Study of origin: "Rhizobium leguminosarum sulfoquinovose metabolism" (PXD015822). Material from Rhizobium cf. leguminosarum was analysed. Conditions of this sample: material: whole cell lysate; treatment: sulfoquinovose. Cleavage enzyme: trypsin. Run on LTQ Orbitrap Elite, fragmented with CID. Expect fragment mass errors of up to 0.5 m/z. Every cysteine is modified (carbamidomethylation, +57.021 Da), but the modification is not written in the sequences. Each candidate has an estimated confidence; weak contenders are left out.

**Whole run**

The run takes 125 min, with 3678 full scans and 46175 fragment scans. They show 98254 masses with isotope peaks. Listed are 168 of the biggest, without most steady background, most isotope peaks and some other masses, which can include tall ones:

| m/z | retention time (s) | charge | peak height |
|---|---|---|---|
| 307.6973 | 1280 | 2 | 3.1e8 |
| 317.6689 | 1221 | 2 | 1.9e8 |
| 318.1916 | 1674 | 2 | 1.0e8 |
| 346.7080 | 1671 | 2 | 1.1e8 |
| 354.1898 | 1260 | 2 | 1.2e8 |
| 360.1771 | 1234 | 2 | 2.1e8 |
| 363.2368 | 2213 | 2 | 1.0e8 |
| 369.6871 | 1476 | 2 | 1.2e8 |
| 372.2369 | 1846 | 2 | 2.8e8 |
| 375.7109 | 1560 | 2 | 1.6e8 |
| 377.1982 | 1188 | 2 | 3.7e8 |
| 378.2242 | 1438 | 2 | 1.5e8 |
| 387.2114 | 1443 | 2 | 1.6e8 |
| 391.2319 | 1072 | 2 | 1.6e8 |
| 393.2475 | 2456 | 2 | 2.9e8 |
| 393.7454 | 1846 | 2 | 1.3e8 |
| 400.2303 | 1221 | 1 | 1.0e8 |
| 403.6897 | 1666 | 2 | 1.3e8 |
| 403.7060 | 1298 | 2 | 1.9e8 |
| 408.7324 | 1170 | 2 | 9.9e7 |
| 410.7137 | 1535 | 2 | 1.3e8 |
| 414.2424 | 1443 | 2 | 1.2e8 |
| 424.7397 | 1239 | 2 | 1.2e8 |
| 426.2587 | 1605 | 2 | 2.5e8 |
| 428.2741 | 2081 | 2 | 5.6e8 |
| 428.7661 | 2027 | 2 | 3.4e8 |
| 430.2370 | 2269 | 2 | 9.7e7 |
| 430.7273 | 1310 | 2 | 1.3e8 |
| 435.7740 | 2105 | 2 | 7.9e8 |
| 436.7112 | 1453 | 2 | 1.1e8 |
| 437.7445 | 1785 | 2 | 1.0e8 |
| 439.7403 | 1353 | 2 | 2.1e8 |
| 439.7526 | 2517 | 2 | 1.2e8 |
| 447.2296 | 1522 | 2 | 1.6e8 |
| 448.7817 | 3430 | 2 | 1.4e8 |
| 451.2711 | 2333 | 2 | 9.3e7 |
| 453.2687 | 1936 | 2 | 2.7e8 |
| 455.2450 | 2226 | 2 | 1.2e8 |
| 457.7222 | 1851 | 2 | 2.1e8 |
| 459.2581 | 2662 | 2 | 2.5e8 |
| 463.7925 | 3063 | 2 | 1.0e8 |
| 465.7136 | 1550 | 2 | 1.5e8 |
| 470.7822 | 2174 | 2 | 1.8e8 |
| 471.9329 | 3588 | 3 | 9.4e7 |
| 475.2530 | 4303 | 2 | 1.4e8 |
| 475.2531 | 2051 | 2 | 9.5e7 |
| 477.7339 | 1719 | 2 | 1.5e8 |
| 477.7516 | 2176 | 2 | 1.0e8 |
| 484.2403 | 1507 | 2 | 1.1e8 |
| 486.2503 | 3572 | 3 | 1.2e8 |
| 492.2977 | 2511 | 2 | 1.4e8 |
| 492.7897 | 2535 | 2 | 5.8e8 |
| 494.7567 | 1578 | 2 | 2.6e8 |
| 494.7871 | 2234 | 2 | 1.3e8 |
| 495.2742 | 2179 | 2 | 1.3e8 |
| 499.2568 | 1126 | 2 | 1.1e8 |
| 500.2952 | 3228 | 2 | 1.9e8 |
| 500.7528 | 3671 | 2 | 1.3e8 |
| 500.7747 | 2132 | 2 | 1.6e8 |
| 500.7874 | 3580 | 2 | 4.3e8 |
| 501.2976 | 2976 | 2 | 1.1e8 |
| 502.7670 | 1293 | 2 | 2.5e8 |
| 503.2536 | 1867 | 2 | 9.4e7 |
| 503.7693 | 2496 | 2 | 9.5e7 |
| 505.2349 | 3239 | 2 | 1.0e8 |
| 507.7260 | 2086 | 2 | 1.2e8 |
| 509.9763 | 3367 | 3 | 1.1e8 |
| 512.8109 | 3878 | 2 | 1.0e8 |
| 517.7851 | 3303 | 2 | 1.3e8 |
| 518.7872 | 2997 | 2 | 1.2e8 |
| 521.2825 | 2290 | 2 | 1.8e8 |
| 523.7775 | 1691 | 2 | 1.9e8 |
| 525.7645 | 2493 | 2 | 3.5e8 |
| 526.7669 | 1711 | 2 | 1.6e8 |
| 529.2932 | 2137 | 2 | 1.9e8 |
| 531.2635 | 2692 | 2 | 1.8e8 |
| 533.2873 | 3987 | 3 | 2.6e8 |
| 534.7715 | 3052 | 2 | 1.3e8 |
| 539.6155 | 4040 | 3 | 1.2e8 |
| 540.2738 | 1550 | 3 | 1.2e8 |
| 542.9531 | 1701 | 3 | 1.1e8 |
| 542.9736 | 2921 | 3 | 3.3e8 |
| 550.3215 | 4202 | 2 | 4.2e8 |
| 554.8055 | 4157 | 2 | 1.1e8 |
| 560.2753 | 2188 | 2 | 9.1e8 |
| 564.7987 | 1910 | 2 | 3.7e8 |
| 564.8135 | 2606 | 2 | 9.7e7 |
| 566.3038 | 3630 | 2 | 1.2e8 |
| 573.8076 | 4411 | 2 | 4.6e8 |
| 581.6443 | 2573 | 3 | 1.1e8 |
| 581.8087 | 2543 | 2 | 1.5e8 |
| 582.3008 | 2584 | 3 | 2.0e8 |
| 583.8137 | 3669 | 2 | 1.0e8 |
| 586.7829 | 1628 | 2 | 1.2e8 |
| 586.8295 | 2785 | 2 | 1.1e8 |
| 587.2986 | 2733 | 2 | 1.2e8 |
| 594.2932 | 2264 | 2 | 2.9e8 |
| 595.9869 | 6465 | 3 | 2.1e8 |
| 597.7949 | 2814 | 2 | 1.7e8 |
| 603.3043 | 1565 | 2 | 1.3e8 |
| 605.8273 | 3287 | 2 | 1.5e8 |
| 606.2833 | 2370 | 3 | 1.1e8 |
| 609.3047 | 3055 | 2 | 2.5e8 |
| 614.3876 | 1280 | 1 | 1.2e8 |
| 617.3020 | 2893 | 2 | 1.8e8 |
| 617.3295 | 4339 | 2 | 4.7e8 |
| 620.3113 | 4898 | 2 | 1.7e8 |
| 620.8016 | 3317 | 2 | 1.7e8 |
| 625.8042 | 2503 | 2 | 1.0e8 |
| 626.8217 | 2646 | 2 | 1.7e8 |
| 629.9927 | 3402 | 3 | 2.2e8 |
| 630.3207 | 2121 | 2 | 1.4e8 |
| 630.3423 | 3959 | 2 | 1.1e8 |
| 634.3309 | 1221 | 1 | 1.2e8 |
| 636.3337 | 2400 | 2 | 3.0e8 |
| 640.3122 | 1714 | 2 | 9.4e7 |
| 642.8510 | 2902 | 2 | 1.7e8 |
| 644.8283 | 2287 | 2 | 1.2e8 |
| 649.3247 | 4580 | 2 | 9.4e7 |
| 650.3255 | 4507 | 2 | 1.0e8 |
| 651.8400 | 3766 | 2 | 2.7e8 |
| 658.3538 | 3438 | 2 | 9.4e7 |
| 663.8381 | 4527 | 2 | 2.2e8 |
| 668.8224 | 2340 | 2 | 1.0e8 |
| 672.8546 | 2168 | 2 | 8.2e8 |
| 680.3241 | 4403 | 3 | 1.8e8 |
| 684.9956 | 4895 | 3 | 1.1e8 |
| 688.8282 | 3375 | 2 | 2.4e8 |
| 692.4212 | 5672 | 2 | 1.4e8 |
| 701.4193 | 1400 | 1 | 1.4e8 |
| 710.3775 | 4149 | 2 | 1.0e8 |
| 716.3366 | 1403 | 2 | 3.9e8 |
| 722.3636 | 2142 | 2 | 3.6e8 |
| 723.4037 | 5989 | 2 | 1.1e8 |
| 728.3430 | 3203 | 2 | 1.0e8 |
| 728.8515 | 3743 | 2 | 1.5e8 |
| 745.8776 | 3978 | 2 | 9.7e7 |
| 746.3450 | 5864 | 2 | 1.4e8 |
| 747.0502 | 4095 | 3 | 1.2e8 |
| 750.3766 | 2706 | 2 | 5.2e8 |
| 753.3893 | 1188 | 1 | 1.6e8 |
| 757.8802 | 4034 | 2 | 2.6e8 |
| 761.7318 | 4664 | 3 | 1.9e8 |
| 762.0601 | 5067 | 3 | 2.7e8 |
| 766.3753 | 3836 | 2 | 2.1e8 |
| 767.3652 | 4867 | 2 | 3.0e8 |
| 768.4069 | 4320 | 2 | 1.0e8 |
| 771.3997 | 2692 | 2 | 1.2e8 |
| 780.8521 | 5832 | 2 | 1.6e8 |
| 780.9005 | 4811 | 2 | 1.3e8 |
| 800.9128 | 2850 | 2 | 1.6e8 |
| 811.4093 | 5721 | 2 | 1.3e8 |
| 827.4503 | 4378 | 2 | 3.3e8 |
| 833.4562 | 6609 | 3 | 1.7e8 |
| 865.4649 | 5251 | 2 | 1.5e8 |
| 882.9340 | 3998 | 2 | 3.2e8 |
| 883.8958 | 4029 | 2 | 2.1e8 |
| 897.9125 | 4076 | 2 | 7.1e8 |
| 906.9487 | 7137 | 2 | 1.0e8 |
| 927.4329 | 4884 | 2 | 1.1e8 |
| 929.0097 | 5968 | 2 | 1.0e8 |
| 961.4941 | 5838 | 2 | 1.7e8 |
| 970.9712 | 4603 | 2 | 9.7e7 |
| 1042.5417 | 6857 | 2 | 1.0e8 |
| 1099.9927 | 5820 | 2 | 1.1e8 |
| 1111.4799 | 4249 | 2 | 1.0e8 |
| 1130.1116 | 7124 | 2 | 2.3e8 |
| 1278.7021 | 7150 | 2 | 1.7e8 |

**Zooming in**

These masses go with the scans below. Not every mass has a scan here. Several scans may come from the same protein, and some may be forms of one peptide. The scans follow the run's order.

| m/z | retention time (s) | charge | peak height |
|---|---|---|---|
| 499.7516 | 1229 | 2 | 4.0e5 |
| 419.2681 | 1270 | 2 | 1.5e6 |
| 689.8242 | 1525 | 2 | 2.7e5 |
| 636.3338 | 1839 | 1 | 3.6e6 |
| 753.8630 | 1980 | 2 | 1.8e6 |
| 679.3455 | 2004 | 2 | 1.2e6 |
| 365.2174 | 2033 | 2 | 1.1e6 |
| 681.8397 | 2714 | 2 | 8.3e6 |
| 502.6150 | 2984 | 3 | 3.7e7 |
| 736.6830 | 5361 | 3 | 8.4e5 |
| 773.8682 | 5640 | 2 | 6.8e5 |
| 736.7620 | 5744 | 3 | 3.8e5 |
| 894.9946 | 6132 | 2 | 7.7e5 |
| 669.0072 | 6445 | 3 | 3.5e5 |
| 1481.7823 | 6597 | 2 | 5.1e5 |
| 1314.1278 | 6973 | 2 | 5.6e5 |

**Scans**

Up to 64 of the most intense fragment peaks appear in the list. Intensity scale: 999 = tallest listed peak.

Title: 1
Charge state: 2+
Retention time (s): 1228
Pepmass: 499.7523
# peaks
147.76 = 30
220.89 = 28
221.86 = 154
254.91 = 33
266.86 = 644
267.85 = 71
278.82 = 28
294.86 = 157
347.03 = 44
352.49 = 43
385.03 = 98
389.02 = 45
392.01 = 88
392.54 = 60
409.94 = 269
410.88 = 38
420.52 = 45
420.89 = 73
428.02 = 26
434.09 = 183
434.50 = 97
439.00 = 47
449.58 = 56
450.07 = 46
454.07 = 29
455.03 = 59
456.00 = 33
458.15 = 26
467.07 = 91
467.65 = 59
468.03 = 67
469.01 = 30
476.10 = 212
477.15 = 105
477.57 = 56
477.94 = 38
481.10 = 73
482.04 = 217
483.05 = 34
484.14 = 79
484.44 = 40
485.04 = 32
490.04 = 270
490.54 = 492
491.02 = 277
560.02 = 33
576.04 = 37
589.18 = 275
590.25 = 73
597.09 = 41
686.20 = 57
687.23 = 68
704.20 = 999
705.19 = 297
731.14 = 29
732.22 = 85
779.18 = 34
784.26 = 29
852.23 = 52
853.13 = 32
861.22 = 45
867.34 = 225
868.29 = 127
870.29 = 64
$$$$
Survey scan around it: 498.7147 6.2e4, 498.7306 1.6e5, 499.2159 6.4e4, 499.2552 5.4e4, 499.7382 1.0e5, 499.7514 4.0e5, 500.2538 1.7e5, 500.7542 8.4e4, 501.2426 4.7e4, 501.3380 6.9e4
Peptide: MYDLSNKK (prob. 95%)
Source protein: GDP-L-fucose synthase (fcl, A0A6P0B8L2, Rhizobium leguminosarum)
Fragment ions: {"y3": 389.02, "y4": 476.10, "y5": 589.18, "y6": 704.20, "y6²⁺": 352.49, "y7": 867.34, "y7²⁺": 434.09, "b2": 294.86, "b3": 409.94, "b7": 852.23, "y4-H2O": 458.15, "y6-H2O": 686.20, "y6-NH3": 687.23, "b3-H2O": 392.01, "a2": 266.86, "precursor-H2O²⁺": 490.54, "b3 iso1": 410.88, "y5 iso1": 590.25, "y6 iso1": 705.19, "b7 iso1": 853.13, "y7 iso1": 868.29}

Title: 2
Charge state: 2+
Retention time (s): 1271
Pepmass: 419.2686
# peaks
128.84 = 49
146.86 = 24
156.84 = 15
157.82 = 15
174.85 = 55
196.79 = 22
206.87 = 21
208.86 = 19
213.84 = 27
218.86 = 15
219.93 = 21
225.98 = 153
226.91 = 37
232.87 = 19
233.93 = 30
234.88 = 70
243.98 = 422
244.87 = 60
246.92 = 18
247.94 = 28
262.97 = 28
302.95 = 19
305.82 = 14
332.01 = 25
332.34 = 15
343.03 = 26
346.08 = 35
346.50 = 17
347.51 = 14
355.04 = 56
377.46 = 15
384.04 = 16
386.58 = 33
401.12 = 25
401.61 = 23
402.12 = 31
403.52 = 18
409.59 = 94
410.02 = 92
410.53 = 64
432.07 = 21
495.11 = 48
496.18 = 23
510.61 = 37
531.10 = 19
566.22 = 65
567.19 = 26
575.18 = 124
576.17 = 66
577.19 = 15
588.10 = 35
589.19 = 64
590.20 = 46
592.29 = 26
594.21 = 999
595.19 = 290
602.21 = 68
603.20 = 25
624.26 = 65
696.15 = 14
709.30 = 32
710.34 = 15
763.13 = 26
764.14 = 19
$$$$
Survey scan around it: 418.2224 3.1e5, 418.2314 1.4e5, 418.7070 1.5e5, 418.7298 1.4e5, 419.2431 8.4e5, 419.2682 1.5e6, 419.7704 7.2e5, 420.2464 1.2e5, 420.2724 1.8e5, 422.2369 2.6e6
Peptide: GRPLAVPK (prob. 30%)
Source protein: 16S rRNA (Guanine(966)-N(2))-methyltransferase RsmD (rsmD, A0A179BGZ8, Rhizobium leguminosarum), if the peptide is right
Fragment ions: {"y1": 146.86, "y2": 243.98, "y3": 343.03, "y6": 624.26, "b2": 213.84, "b5": 495.11, "b6": 594.21, "y2-H2O": 225.98, "precursor-H2O²⁺": 410.02, "b6 iso1": 595.19}

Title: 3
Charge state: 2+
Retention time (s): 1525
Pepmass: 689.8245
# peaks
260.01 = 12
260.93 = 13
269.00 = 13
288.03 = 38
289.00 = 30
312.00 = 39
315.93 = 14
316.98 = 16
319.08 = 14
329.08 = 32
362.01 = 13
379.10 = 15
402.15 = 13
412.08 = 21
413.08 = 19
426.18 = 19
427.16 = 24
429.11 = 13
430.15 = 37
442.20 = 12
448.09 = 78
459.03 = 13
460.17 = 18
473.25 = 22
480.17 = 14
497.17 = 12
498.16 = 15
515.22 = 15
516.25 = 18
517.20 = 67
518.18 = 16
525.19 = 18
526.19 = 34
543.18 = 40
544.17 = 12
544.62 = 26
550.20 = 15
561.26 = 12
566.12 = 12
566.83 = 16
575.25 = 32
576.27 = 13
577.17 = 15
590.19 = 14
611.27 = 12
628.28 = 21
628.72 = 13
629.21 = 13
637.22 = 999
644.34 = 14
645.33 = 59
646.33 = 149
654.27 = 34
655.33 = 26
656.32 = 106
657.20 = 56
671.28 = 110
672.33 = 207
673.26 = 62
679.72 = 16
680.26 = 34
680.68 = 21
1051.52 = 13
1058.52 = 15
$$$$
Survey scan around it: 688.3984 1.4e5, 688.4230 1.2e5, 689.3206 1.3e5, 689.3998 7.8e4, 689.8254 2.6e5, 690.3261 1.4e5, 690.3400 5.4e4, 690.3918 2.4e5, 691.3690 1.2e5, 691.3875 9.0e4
Peptide: no peptide assigned

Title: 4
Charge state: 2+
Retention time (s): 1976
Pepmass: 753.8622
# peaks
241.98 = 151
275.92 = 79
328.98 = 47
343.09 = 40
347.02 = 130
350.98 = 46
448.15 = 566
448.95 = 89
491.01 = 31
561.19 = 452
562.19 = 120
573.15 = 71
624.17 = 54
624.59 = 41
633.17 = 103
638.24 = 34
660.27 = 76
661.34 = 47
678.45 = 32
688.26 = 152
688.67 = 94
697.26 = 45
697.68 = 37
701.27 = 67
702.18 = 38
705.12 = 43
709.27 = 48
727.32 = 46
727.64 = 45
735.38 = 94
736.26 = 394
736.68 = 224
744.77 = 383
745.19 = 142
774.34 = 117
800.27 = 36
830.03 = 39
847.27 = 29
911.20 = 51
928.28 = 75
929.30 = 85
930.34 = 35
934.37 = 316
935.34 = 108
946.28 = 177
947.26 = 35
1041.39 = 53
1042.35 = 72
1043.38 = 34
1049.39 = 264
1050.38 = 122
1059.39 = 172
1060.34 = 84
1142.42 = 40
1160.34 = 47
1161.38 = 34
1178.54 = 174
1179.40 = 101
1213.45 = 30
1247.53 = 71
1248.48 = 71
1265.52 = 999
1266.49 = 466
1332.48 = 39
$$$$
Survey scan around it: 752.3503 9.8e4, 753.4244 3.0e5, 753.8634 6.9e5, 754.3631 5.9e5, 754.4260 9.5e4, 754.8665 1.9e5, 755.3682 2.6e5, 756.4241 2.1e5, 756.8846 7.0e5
Peptide: LQSEDCNVITATR (prob. 99%)
Source protein: a variant or close relative of GDP-L-fucose synthase (fcl, A0A6P0B8L2, Rhizobium leguminosarum)
Fragment ions: {"y2": 275.92, "y3": 347.02, "y4": 448.15, "y5": 561.19, "y6": 660.27, "y7": 774.34, "y8": 934.37, "y9": 1049.39, "y10": 1178.54, "y11": 1265.52, "y11²⁺": 633.17, "y12²⁺": 697.26, "b2": 241.98, "b5": 573.15, "b7": 847.27, "b8": 946.28, "b9": 1059.39, "b12": 1332.48, "y11-H2O": 1247.53, "y11-NH3": 1248.48, "y12-H2O²⁺": 688.26, "b8-H2O": 928.28, "b8-NH3": 929.30, "b9-H2O": 1041.39, "b9-NH3": 1042.35, "b10-H2O": 1142.42, "b11-H2O": 1213.45, "precursor-H2O²⁺": 744.77, "y4 iso1": 448.95, "y5 iso1": 562.19, "b8-NH3 iso1": 930.34, "y8 iso1": 935.34, "b8 iso1": 947.26, "b9-NH3 iso1": 1043.38, "y9 iso1": 1050.38, "b9 iso1": 1060.34, "y10 iso1": 1179.40, "y11 iso1": 1266.49}

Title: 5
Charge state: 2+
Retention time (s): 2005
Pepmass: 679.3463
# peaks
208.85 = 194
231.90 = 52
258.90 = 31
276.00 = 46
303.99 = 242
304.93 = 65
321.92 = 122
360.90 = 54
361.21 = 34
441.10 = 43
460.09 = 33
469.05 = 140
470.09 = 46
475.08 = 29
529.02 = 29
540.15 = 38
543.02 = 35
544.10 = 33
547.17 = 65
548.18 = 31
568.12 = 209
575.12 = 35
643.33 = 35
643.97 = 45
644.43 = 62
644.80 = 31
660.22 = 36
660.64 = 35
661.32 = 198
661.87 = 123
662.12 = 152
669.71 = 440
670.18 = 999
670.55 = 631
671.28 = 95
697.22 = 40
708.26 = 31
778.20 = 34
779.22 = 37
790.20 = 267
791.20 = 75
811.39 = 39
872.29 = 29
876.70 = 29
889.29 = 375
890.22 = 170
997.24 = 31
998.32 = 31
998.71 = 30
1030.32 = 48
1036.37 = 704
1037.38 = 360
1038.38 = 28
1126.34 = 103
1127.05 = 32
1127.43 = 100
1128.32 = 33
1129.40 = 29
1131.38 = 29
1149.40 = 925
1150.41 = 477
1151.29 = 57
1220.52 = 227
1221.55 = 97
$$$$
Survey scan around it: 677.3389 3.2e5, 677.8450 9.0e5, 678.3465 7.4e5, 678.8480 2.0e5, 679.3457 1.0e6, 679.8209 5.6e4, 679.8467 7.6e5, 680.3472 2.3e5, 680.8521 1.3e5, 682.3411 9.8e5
Peptide: HALFVENSVEGR (prob. 99%)
Source protein: 16S rRNA (Guanine(966)-N(2))-methyltransferase RsmD (rsmD, A0A179BGZ8, Rhizobium leguminosarum)
Fragment ions: {"y2": 231.90, "y3": 360.90, "y4": 460.09, "y5": 547.17, "y6": 661.32, "y7": 790.20, "y8": 889.29, "y9": 1036.37, "y10": 1149.40, "y10²⁺": 575.12, "y11": 1220.52, "b2": 208.85, "b3": 321.92, "b4": 469.05, "b5": 568.12, "b6": 697.22, "b9": 997.24, "b10": 1126.34, "y5-H2O": 529.02, "y8-NH3": 872.29, "y10-H2O": 1131.38, "b3-H2O": 303.99, "a4": 441.10, "a5": 540.15, "precursor-H2O²⁺": 670.18, "b4 iso1": 470.09, "y5 iso1": 548.18, "y7 iso1": 791.20, "y8 iso1": 890.22, "y9 iso1": 1037.38, "y10 iso1": 1150.41, "y11 iso1": 1221.55}

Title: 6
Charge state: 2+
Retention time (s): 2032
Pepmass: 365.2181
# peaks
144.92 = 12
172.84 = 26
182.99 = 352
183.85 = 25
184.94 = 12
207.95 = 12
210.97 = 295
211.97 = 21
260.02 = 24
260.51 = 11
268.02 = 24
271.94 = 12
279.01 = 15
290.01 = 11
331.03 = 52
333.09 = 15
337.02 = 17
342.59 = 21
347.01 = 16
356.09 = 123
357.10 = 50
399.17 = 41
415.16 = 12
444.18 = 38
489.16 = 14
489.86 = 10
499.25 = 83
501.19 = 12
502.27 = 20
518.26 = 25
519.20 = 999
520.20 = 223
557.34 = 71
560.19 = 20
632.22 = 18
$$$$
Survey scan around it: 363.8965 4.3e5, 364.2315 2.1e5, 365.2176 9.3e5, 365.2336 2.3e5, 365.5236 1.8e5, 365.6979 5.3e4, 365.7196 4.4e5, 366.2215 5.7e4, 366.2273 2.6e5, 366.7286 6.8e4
Peptide: none found

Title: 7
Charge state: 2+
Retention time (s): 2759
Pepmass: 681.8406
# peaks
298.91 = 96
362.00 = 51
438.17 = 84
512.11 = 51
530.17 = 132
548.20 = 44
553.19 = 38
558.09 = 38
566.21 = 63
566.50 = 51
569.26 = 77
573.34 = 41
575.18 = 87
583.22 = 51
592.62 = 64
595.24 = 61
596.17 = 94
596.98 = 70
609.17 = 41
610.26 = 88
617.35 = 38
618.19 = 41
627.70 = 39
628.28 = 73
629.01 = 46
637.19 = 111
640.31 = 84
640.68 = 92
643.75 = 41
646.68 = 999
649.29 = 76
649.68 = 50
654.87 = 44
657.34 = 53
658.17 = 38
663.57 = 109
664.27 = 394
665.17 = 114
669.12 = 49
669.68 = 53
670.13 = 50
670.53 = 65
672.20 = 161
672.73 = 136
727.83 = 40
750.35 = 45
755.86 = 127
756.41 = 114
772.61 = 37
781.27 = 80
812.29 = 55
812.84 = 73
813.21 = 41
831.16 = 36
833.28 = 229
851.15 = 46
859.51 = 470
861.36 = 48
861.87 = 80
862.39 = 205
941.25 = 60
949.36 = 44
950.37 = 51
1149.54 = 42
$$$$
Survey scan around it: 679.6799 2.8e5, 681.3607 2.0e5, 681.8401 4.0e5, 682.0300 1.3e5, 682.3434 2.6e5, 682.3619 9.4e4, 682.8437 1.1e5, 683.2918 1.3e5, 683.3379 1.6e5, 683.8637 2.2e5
Peptide: not identified

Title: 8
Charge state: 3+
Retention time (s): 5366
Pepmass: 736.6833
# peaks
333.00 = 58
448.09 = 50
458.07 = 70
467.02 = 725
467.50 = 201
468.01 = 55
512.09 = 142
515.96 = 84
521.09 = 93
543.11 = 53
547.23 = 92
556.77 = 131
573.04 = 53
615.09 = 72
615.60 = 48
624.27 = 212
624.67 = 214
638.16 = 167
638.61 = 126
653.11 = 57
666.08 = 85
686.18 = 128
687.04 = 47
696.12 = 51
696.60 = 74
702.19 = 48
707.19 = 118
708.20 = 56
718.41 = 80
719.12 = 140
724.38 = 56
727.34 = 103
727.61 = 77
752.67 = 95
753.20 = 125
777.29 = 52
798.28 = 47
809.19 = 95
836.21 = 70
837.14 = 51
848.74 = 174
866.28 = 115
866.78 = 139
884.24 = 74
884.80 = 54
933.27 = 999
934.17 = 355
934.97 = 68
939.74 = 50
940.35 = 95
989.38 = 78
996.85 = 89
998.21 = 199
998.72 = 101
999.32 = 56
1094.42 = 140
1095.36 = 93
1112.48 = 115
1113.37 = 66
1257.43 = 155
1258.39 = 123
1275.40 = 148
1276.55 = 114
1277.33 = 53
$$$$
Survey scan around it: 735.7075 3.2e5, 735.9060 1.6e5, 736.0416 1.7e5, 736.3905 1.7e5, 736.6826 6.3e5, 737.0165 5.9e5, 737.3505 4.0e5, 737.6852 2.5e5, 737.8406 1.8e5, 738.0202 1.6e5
Peptide: ESLFNILSHAYPECVDGTR (prob. 99%)
Source protein: 16S rRNA (Guanine(966)-N(2))-methyltransferase RsmD (rsmD, A0A179BGZ8, Rhizobium leguminosarum)
Fragment ions: {"y3": 333.00, "y4": 448.09, "y5": 547.23, "y6": 707.19, "y7": 836.21, "y8": 933.27, "y8²⁺": 467.02, "y12²⁺": 696.12, "y13²⁺": 753.20, "y14²⁺": 809.19, "y15²⁺": 866.78, "y16²⁺": 940.35, "y17²⁺": 996.85, "b9²⁺": 521.09, "b10": 1112.48, "b10²⁺": 556.77, "b11": 1275.40, "b11²⁺": 638.16, "b6-H2O": 686.18, "b10-H2O": 1094.42, "b11-H2O": 1257.43, "b6-H2O iso1": 687.04, "y6 iso1": 708.20, "y8 iso1": 934.17, "b10-H2O iso1": 1095.36, "b10 iso1": 1113.37, "b11-H2O iso1": 1258.39, "b11 iso1": 1276.55}

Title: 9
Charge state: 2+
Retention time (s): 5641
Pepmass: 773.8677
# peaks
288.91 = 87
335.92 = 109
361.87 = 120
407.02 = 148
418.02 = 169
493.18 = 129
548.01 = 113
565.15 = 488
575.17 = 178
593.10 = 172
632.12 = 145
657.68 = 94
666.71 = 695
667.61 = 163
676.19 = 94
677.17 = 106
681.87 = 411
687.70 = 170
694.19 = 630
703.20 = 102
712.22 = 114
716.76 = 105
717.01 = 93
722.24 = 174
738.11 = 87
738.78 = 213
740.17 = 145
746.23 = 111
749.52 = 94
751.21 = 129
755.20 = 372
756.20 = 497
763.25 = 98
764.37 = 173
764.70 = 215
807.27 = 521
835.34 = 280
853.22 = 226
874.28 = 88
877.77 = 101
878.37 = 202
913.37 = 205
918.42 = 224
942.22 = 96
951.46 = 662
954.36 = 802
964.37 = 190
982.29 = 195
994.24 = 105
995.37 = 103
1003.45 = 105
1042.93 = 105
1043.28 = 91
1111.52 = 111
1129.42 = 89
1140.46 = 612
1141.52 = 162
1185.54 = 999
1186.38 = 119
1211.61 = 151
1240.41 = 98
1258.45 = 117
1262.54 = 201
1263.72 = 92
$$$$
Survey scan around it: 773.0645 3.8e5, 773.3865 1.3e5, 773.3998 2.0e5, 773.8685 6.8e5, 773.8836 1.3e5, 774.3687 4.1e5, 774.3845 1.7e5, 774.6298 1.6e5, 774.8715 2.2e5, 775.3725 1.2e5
Peptide: ATYAWFLEFENR (prob. 99%)
Source protein: GDP-L-fucose synthase (fcl, A0A6P0B8L2, Rhizobium leguminosarum)
Fragment ions: {"y2": 288.91, "y3": 418.02, "y4": 565.15, "y5": 694.19, "y6": 807.27, "y7": 954.36, "y8": 1140.46, "y9": 1211.61, "y10²⁺": 687.70, "b3": 335.92, "b4": 407.02, "b5": 593.10, "b6": 740.17, "b7": 853.22, "b8": 982.29, "b9": 1129.42, "b10": 1258.45, "y5-H2O": 676.19, "y5-NH3": 677.17, "b5-H2O": 575.17, "b6-H2O": 722.24, "b7-H2O": 835.34, "b8-H2O": 964.37, "b10-H2O": 1240.41, "a6": 712.22, "precursor-H2O²⁺": 764.70, "y8 iso1": 1141.52}

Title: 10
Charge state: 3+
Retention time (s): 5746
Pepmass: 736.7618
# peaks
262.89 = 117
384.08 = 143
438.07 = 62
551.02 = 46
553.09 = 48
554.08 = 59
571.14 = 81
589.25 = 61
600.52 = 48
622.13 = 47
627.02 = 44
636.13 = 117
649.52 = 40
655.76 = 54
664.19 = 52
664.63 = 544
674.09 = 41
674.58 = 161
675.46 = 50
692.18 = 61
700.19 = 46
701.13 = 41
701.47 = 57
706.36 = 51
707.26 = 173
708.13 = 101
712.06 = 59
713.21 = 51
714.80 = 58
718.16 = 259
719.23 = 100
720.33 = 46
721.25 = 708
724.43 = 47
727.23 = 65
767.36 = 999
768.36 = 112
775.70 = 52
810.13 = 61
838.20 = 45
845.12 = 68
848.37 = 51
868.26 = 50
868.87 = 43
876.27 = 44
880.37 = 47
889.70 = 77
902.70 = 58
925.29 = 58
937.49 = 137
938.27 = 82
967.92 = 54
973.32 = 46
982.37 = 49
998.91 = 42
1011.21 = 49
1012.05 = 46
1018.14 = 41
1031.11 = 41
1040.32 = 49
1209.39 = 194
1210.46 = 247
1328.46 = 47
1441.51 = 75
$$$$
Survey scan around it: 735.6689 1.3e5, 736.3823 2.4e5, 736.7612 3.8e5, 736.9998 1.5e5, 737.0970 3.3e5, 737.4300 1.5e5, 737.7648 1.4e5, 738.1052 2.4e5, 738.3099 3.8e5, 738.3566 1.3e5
Peptide: ATDAADFKPLVAAGIPVVVVVR (prob. 99%)
Source protein: LacI family transcriptional regulator (GGE66_001440, A0A7X0DTH3, Rhizobium leguminosarum)
Fragment ions: {"y5": 571.14, "y7": 767.36, "y7²⁺": 384.08, "y9": 937.49, "b7": 692.18, "b13²⁺": 636.13, "b14": 1328.46, "b14²⁺": 664.63, "b15": 1441.51, "b15²⁺": 721.25, "b18²⁺": 868.87, "b20²⁺": 967.92, "b7-H2O": 674.09, "b14-H2O²⁺": 655.76, "y21-H2O³⁺ or y21-NH3³⁺": 707.26, "y7 iso1": 768.36}

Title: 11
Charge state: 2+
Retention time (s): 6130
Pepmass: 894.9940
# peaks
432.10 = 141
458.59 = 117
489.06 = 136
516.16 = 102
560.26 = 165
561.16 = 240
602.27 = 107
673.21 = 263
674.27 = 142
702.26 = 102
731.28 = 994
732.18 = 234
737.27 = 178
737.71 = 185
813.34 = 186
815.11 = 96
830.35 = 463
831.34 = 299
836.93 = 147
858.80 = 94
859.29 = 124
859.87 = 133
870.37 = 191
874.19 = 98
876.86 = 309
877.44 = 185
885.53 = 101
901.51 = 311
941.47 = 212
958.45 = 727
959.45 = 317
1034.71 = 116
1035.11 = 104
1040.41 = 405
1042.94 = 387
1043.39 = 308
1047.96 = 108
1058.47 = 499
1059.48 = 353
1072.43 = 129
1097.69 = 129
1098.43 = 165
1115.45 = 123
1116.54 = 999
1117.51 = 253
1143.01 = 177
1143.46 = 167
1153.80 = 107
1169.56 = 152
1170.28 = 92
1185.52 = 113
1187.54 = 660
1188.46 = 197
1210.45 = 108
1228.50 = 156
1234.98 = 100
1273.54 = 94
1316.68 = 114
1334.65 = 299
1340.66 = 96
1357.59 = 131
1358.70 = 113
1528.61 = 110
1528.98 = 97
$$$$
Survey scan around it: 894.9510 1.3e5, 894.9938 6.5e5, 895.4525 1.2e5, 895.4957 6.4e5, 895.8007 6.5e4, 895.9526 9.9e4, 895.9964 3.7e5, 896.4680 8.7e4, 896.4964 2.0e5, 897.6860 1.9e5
Peptide: ILDLFAGTGAVGLEAVSR (prob. 99%)
Source protein: 16S rRNA (Guanine(966)-N(2))-methyltransferase RsmD (rsmD, A0A179BGZ8, Rhizobium leguminosarum)
Fragment ions: {"y4": 432.10, "y5": 561.16, "y6": 674.27, "y7": 731.28, "y8": 830.35, "y9": 901.51, "y10": 958.45, "y11": 1059.48, "y12": 1116.54, "y13": 1187.54, "y14": 1334.65, "b5": 602.27, "b6": 673.21, "b8": 831.34, "b11": 1058.47, "b12": 1115.45, "b13": 1228.50, "b14": 1357.59, "y13-H2O": 1169.56, "b9-H2O": 870.37, "b11-H2O": 1040.41, "a7": 702.26, "b8-H2O or y8-NH3": 813.34, "b10-H2O or y10-NH3": 941.47, "y7 iso1": 732.18, "y12 iso1": 1117.51, "y13 iso1": 1188.46, "b14 iso1": 1358.70}

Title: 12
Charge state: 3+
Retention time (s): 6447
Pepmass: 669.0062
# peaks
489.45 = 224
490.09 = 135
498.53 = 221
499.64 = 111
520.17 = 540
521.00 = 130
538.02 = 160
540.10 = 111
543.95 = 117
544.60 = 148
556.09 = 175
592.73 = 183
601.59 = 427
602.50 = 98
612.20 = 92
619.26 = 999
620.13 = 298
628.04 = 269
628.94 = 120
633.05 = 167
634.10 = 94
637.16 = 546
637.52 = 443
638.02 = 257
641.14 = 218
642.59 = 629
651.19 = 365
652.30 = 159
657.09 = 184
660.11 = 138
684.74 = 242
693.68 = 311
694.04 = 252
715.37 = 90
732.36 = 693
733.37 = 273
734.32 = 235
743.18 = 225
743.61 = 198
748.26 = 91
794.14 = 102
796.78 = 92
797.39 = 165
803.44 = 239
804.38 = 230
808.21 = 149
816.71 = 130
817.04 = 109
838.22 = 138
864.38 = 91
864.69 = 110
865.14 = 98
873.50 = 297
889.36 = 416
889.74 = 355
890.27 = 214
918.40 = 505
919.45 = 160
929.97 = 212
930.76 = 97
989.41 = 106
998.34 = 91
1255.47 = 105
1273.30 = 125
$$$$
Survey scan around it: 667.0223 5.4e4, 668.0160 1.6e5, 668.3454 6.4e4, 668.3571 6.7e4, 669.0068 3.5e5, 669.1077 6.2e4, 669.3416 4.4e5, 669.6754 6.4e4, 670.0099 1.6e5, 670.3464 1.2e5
Peptide: EFLHVDDCADALVFLLK (prob. 65%); or EFLHVDDCADAIVFLLK (prob. 30%)
Mass alone cannot separate the I and L versions.
Source protein: GDP-L-fucose synthase (fcl, A0A6P0B8L2, Rhizobium leguminosarum)
Fragment ions (best match): {"y4": 520.17, "y5": 619.26, "y6": 732.36, "y7": 803.44, "y8": 918.40, "y9": 989.41, "y11²⁺": 633.05, "b9²⁺": 544.60, "b10²⁺": 601.59, "b11": 1273.30, "b11²⁺": 637.16, "b12²⁺": 693.68, "b13²⁺": 743.18, "b14²⁺": 816.71, "b15²⁺": 873.50, "y6-NH3": 715.37, "b7-H2O": 838.22, "b10-H2O²⁺": 592.73, "y4 iso1": 521.00, "y5 iso1": 620.13, "y6 iso1": 733.37, "y8 iso1": 919.45}

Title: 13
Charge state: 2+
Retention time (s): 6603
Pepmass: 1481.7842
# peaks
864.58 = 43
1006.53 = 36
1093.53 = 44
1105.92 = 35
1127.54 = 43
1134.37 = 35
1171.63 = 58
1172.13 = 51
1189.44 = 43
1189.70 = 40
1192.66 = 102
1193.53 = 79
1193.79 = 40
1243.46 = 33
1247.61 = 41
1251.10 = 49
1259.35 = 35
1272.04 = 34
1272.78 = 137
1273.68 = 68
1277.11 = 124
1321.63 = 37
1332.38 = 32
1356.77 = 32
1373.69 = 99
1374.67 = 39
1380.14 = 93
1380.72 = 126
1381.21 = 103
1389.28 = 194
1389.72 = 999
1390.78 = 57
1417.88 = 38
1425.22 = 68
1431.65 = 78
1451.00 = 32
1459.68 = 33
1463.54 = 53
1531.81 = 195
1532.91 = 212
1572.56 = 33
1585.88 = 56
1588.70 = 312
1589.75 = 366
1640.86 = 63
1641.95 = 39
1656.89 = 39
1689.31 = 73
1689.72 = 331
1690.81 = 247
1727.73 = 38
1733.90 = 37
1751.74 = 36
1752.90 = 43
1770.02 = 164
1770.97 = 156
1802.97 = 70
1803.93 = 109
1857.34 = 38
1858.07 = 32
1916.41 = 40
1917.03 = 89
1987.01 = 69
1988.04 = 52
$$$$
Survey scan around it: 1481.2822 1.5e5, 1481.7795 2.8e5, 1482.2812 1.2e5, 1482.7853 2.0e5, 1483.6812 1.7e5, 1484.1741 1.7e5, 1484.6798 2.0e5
Peptide: LAPQPIPEEALLTGPLEPTNEWYAIAK at M+1 (prob. 75%); or LAPQPIPEEALLTGPLEPTN(deam)EWYAIAK (prob. 15%)
The extra dalton could be deamidation or an isotope peak.
Source protein: GDP-L-fucose synthase (fcl, A0A6P0B8L2, Rhizobium leguminosarum)
Fragment ions (best match): {"y10": 1192.66, "y11": 1321.63, "y13": 1531.81, "y14": 1588.70, "y15": 1689.72, "y16": 1802.97, "y18": 1987.01, "y21²⁺": 1171.63, "y23²⁺": 1277.11, "y25²⁺": 1389.72, "b12": 1272.78, "b13": 1373.69, "b16": 1640.86, "b17": 1770.02, "b13-NH3": 1356.77, "b17-NH3": 1752.90, "y10 iso1": 1193.53, "b12 iso1": 1273.68, "b13 iso1": 1374.67, "y13 iso1": 1532.91, "y14 iso1": 1589.75, "b16 iso1": 1641.95, "y15 iso1": 1690.81, "b17 iso1": 1770.97, "y18 iso1": 1988.04}

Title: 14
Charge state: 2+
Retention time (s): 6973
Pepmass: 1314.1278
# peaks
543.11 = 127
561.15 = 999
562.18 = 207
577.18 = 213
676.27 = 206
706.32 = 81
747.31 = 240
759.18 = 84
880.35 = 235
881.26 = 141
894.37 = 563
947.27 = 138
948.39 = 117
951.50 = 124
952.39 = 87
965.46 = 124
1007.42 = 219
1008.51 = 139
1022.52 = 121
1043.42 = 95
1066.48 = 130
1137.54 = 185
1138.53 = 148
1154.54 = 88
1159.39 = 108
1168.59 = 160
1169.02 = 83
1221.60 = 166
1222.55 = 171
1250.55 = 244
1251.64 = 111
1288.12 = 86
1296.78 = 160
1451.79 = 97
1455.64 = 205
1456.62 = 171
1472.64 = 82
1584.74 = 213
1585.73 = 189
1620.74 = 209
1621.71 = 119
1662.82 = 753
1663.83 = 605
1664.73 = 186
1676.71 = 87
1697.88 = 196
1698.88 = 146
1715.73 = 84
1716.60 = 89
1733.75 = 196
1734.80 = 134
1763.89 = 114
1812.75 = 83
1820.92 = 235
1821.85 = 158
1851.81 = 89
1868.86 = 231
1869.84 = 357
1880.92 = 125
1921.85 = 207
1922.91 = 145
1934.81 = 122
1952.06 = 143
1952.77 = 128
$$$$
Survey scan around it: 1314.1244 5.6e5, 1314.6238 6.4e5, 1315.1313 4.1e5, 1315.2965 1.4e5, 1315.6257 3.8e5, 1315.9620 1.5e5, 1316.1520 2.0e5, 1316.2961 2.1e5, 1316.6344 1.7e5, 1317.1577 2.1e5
Peptide: DATDLGSVGNLESFDVLFADPPYGK (prob. 90%)
Source protein: 16S rRNA (Guanine(966)-N(2))-methyltransferase RsmD (rsmD, A0A179BGZ8, Rhizobium leguminosarum)
Fragment ions: {"y5": 561.15, "y6": 676.27, "y7": 747.31, "y8": 894.37, "y9": 1007.42, "y11": 1221.60, "y13": 1455.64, "y14": 1584.74, "y15": 1697.88, "y17": 1868.86, "b8": 759.18, "b11": 1043.42, "b16": 1620.74, "b17": 1733.75, "b18": 1880.92, "y17-NH3": 1851.81, "b12-H2O": 1154.54, "b17-H2O": 1715.73, "b19-NH3": 1934.81, "y5 iso1": 562.18, "y9 iso1": 1008.51, "y13 iso1": 1456.62, "y14 iso1": 1585.73, "b16 iso1": 1621.71, "y15 iso1": 1698.88, "b17-H2O iso1": 1716.60, "b17 iso1": 1734.80}

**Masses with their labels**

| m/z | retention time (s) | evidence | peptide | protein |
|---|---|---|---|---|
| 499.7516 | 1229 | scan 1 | MYDLSNKK | fcl |
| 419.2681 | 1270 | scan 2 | GRPLAVPK (only a guess) | rsmD, if the peptide is right |
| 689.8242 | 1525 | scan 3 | unknown | - |
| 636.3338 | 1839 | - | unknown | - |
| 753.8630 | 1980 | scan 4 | LQSEDCNVITATR | a variant or close relative of fcl |
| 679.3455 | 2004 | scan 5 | HALFVENSVEGR | rsmD |
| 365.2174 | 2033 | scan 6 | unknown | - |
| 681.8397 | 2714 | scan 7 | unknown | - |
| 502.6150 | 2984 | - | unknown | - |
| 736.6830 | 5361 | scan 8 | ESLFNILSHAYPECVDGTR | rsmD |
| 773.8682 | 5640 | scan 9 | ATYAWFLEFENR | fcl |
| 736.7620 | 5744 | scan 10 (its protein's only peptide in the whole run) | ATDAADFKPLVAAGIPVVVVVR | LacI family transcriptional regulator (A0A7X0DTH3) (rests on one peptide) |
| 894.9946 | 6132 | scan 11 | ILDLFAGTGAVGLEAVSR | rsmD |
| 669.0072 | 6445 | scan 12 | EFLHVDDCADALVFLLK (I or L uncertain) | fcl |
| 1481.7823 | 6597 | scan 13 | LAPQPIPEEALLTGPLEPTNEWYAIAK at M+1 (uncertain) | fcl |
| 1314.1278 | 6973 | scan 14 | DATDLGSVGNLESFDVLFADPPYGK | rsmD |

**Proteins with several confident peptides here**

- Scans 1, 4, 9, 12 and 13: 5 peptides of GDP-L-fucose synthase (fcl, A0A6P0B8L2, Rhizobium leguminosarum) or of its close relatives.
- Scans 5, 8, 11 and 14: 4 peptides of 16S rRNA (Guanine(966)-N(2))-methyltransferase RsmD (rsmD, A0A179BGZ8, Rhizobium leguminosarum). These scans cover residues 30-66, 70-81 and 103-127 of its 186 residues. Scan 2 may belong here too.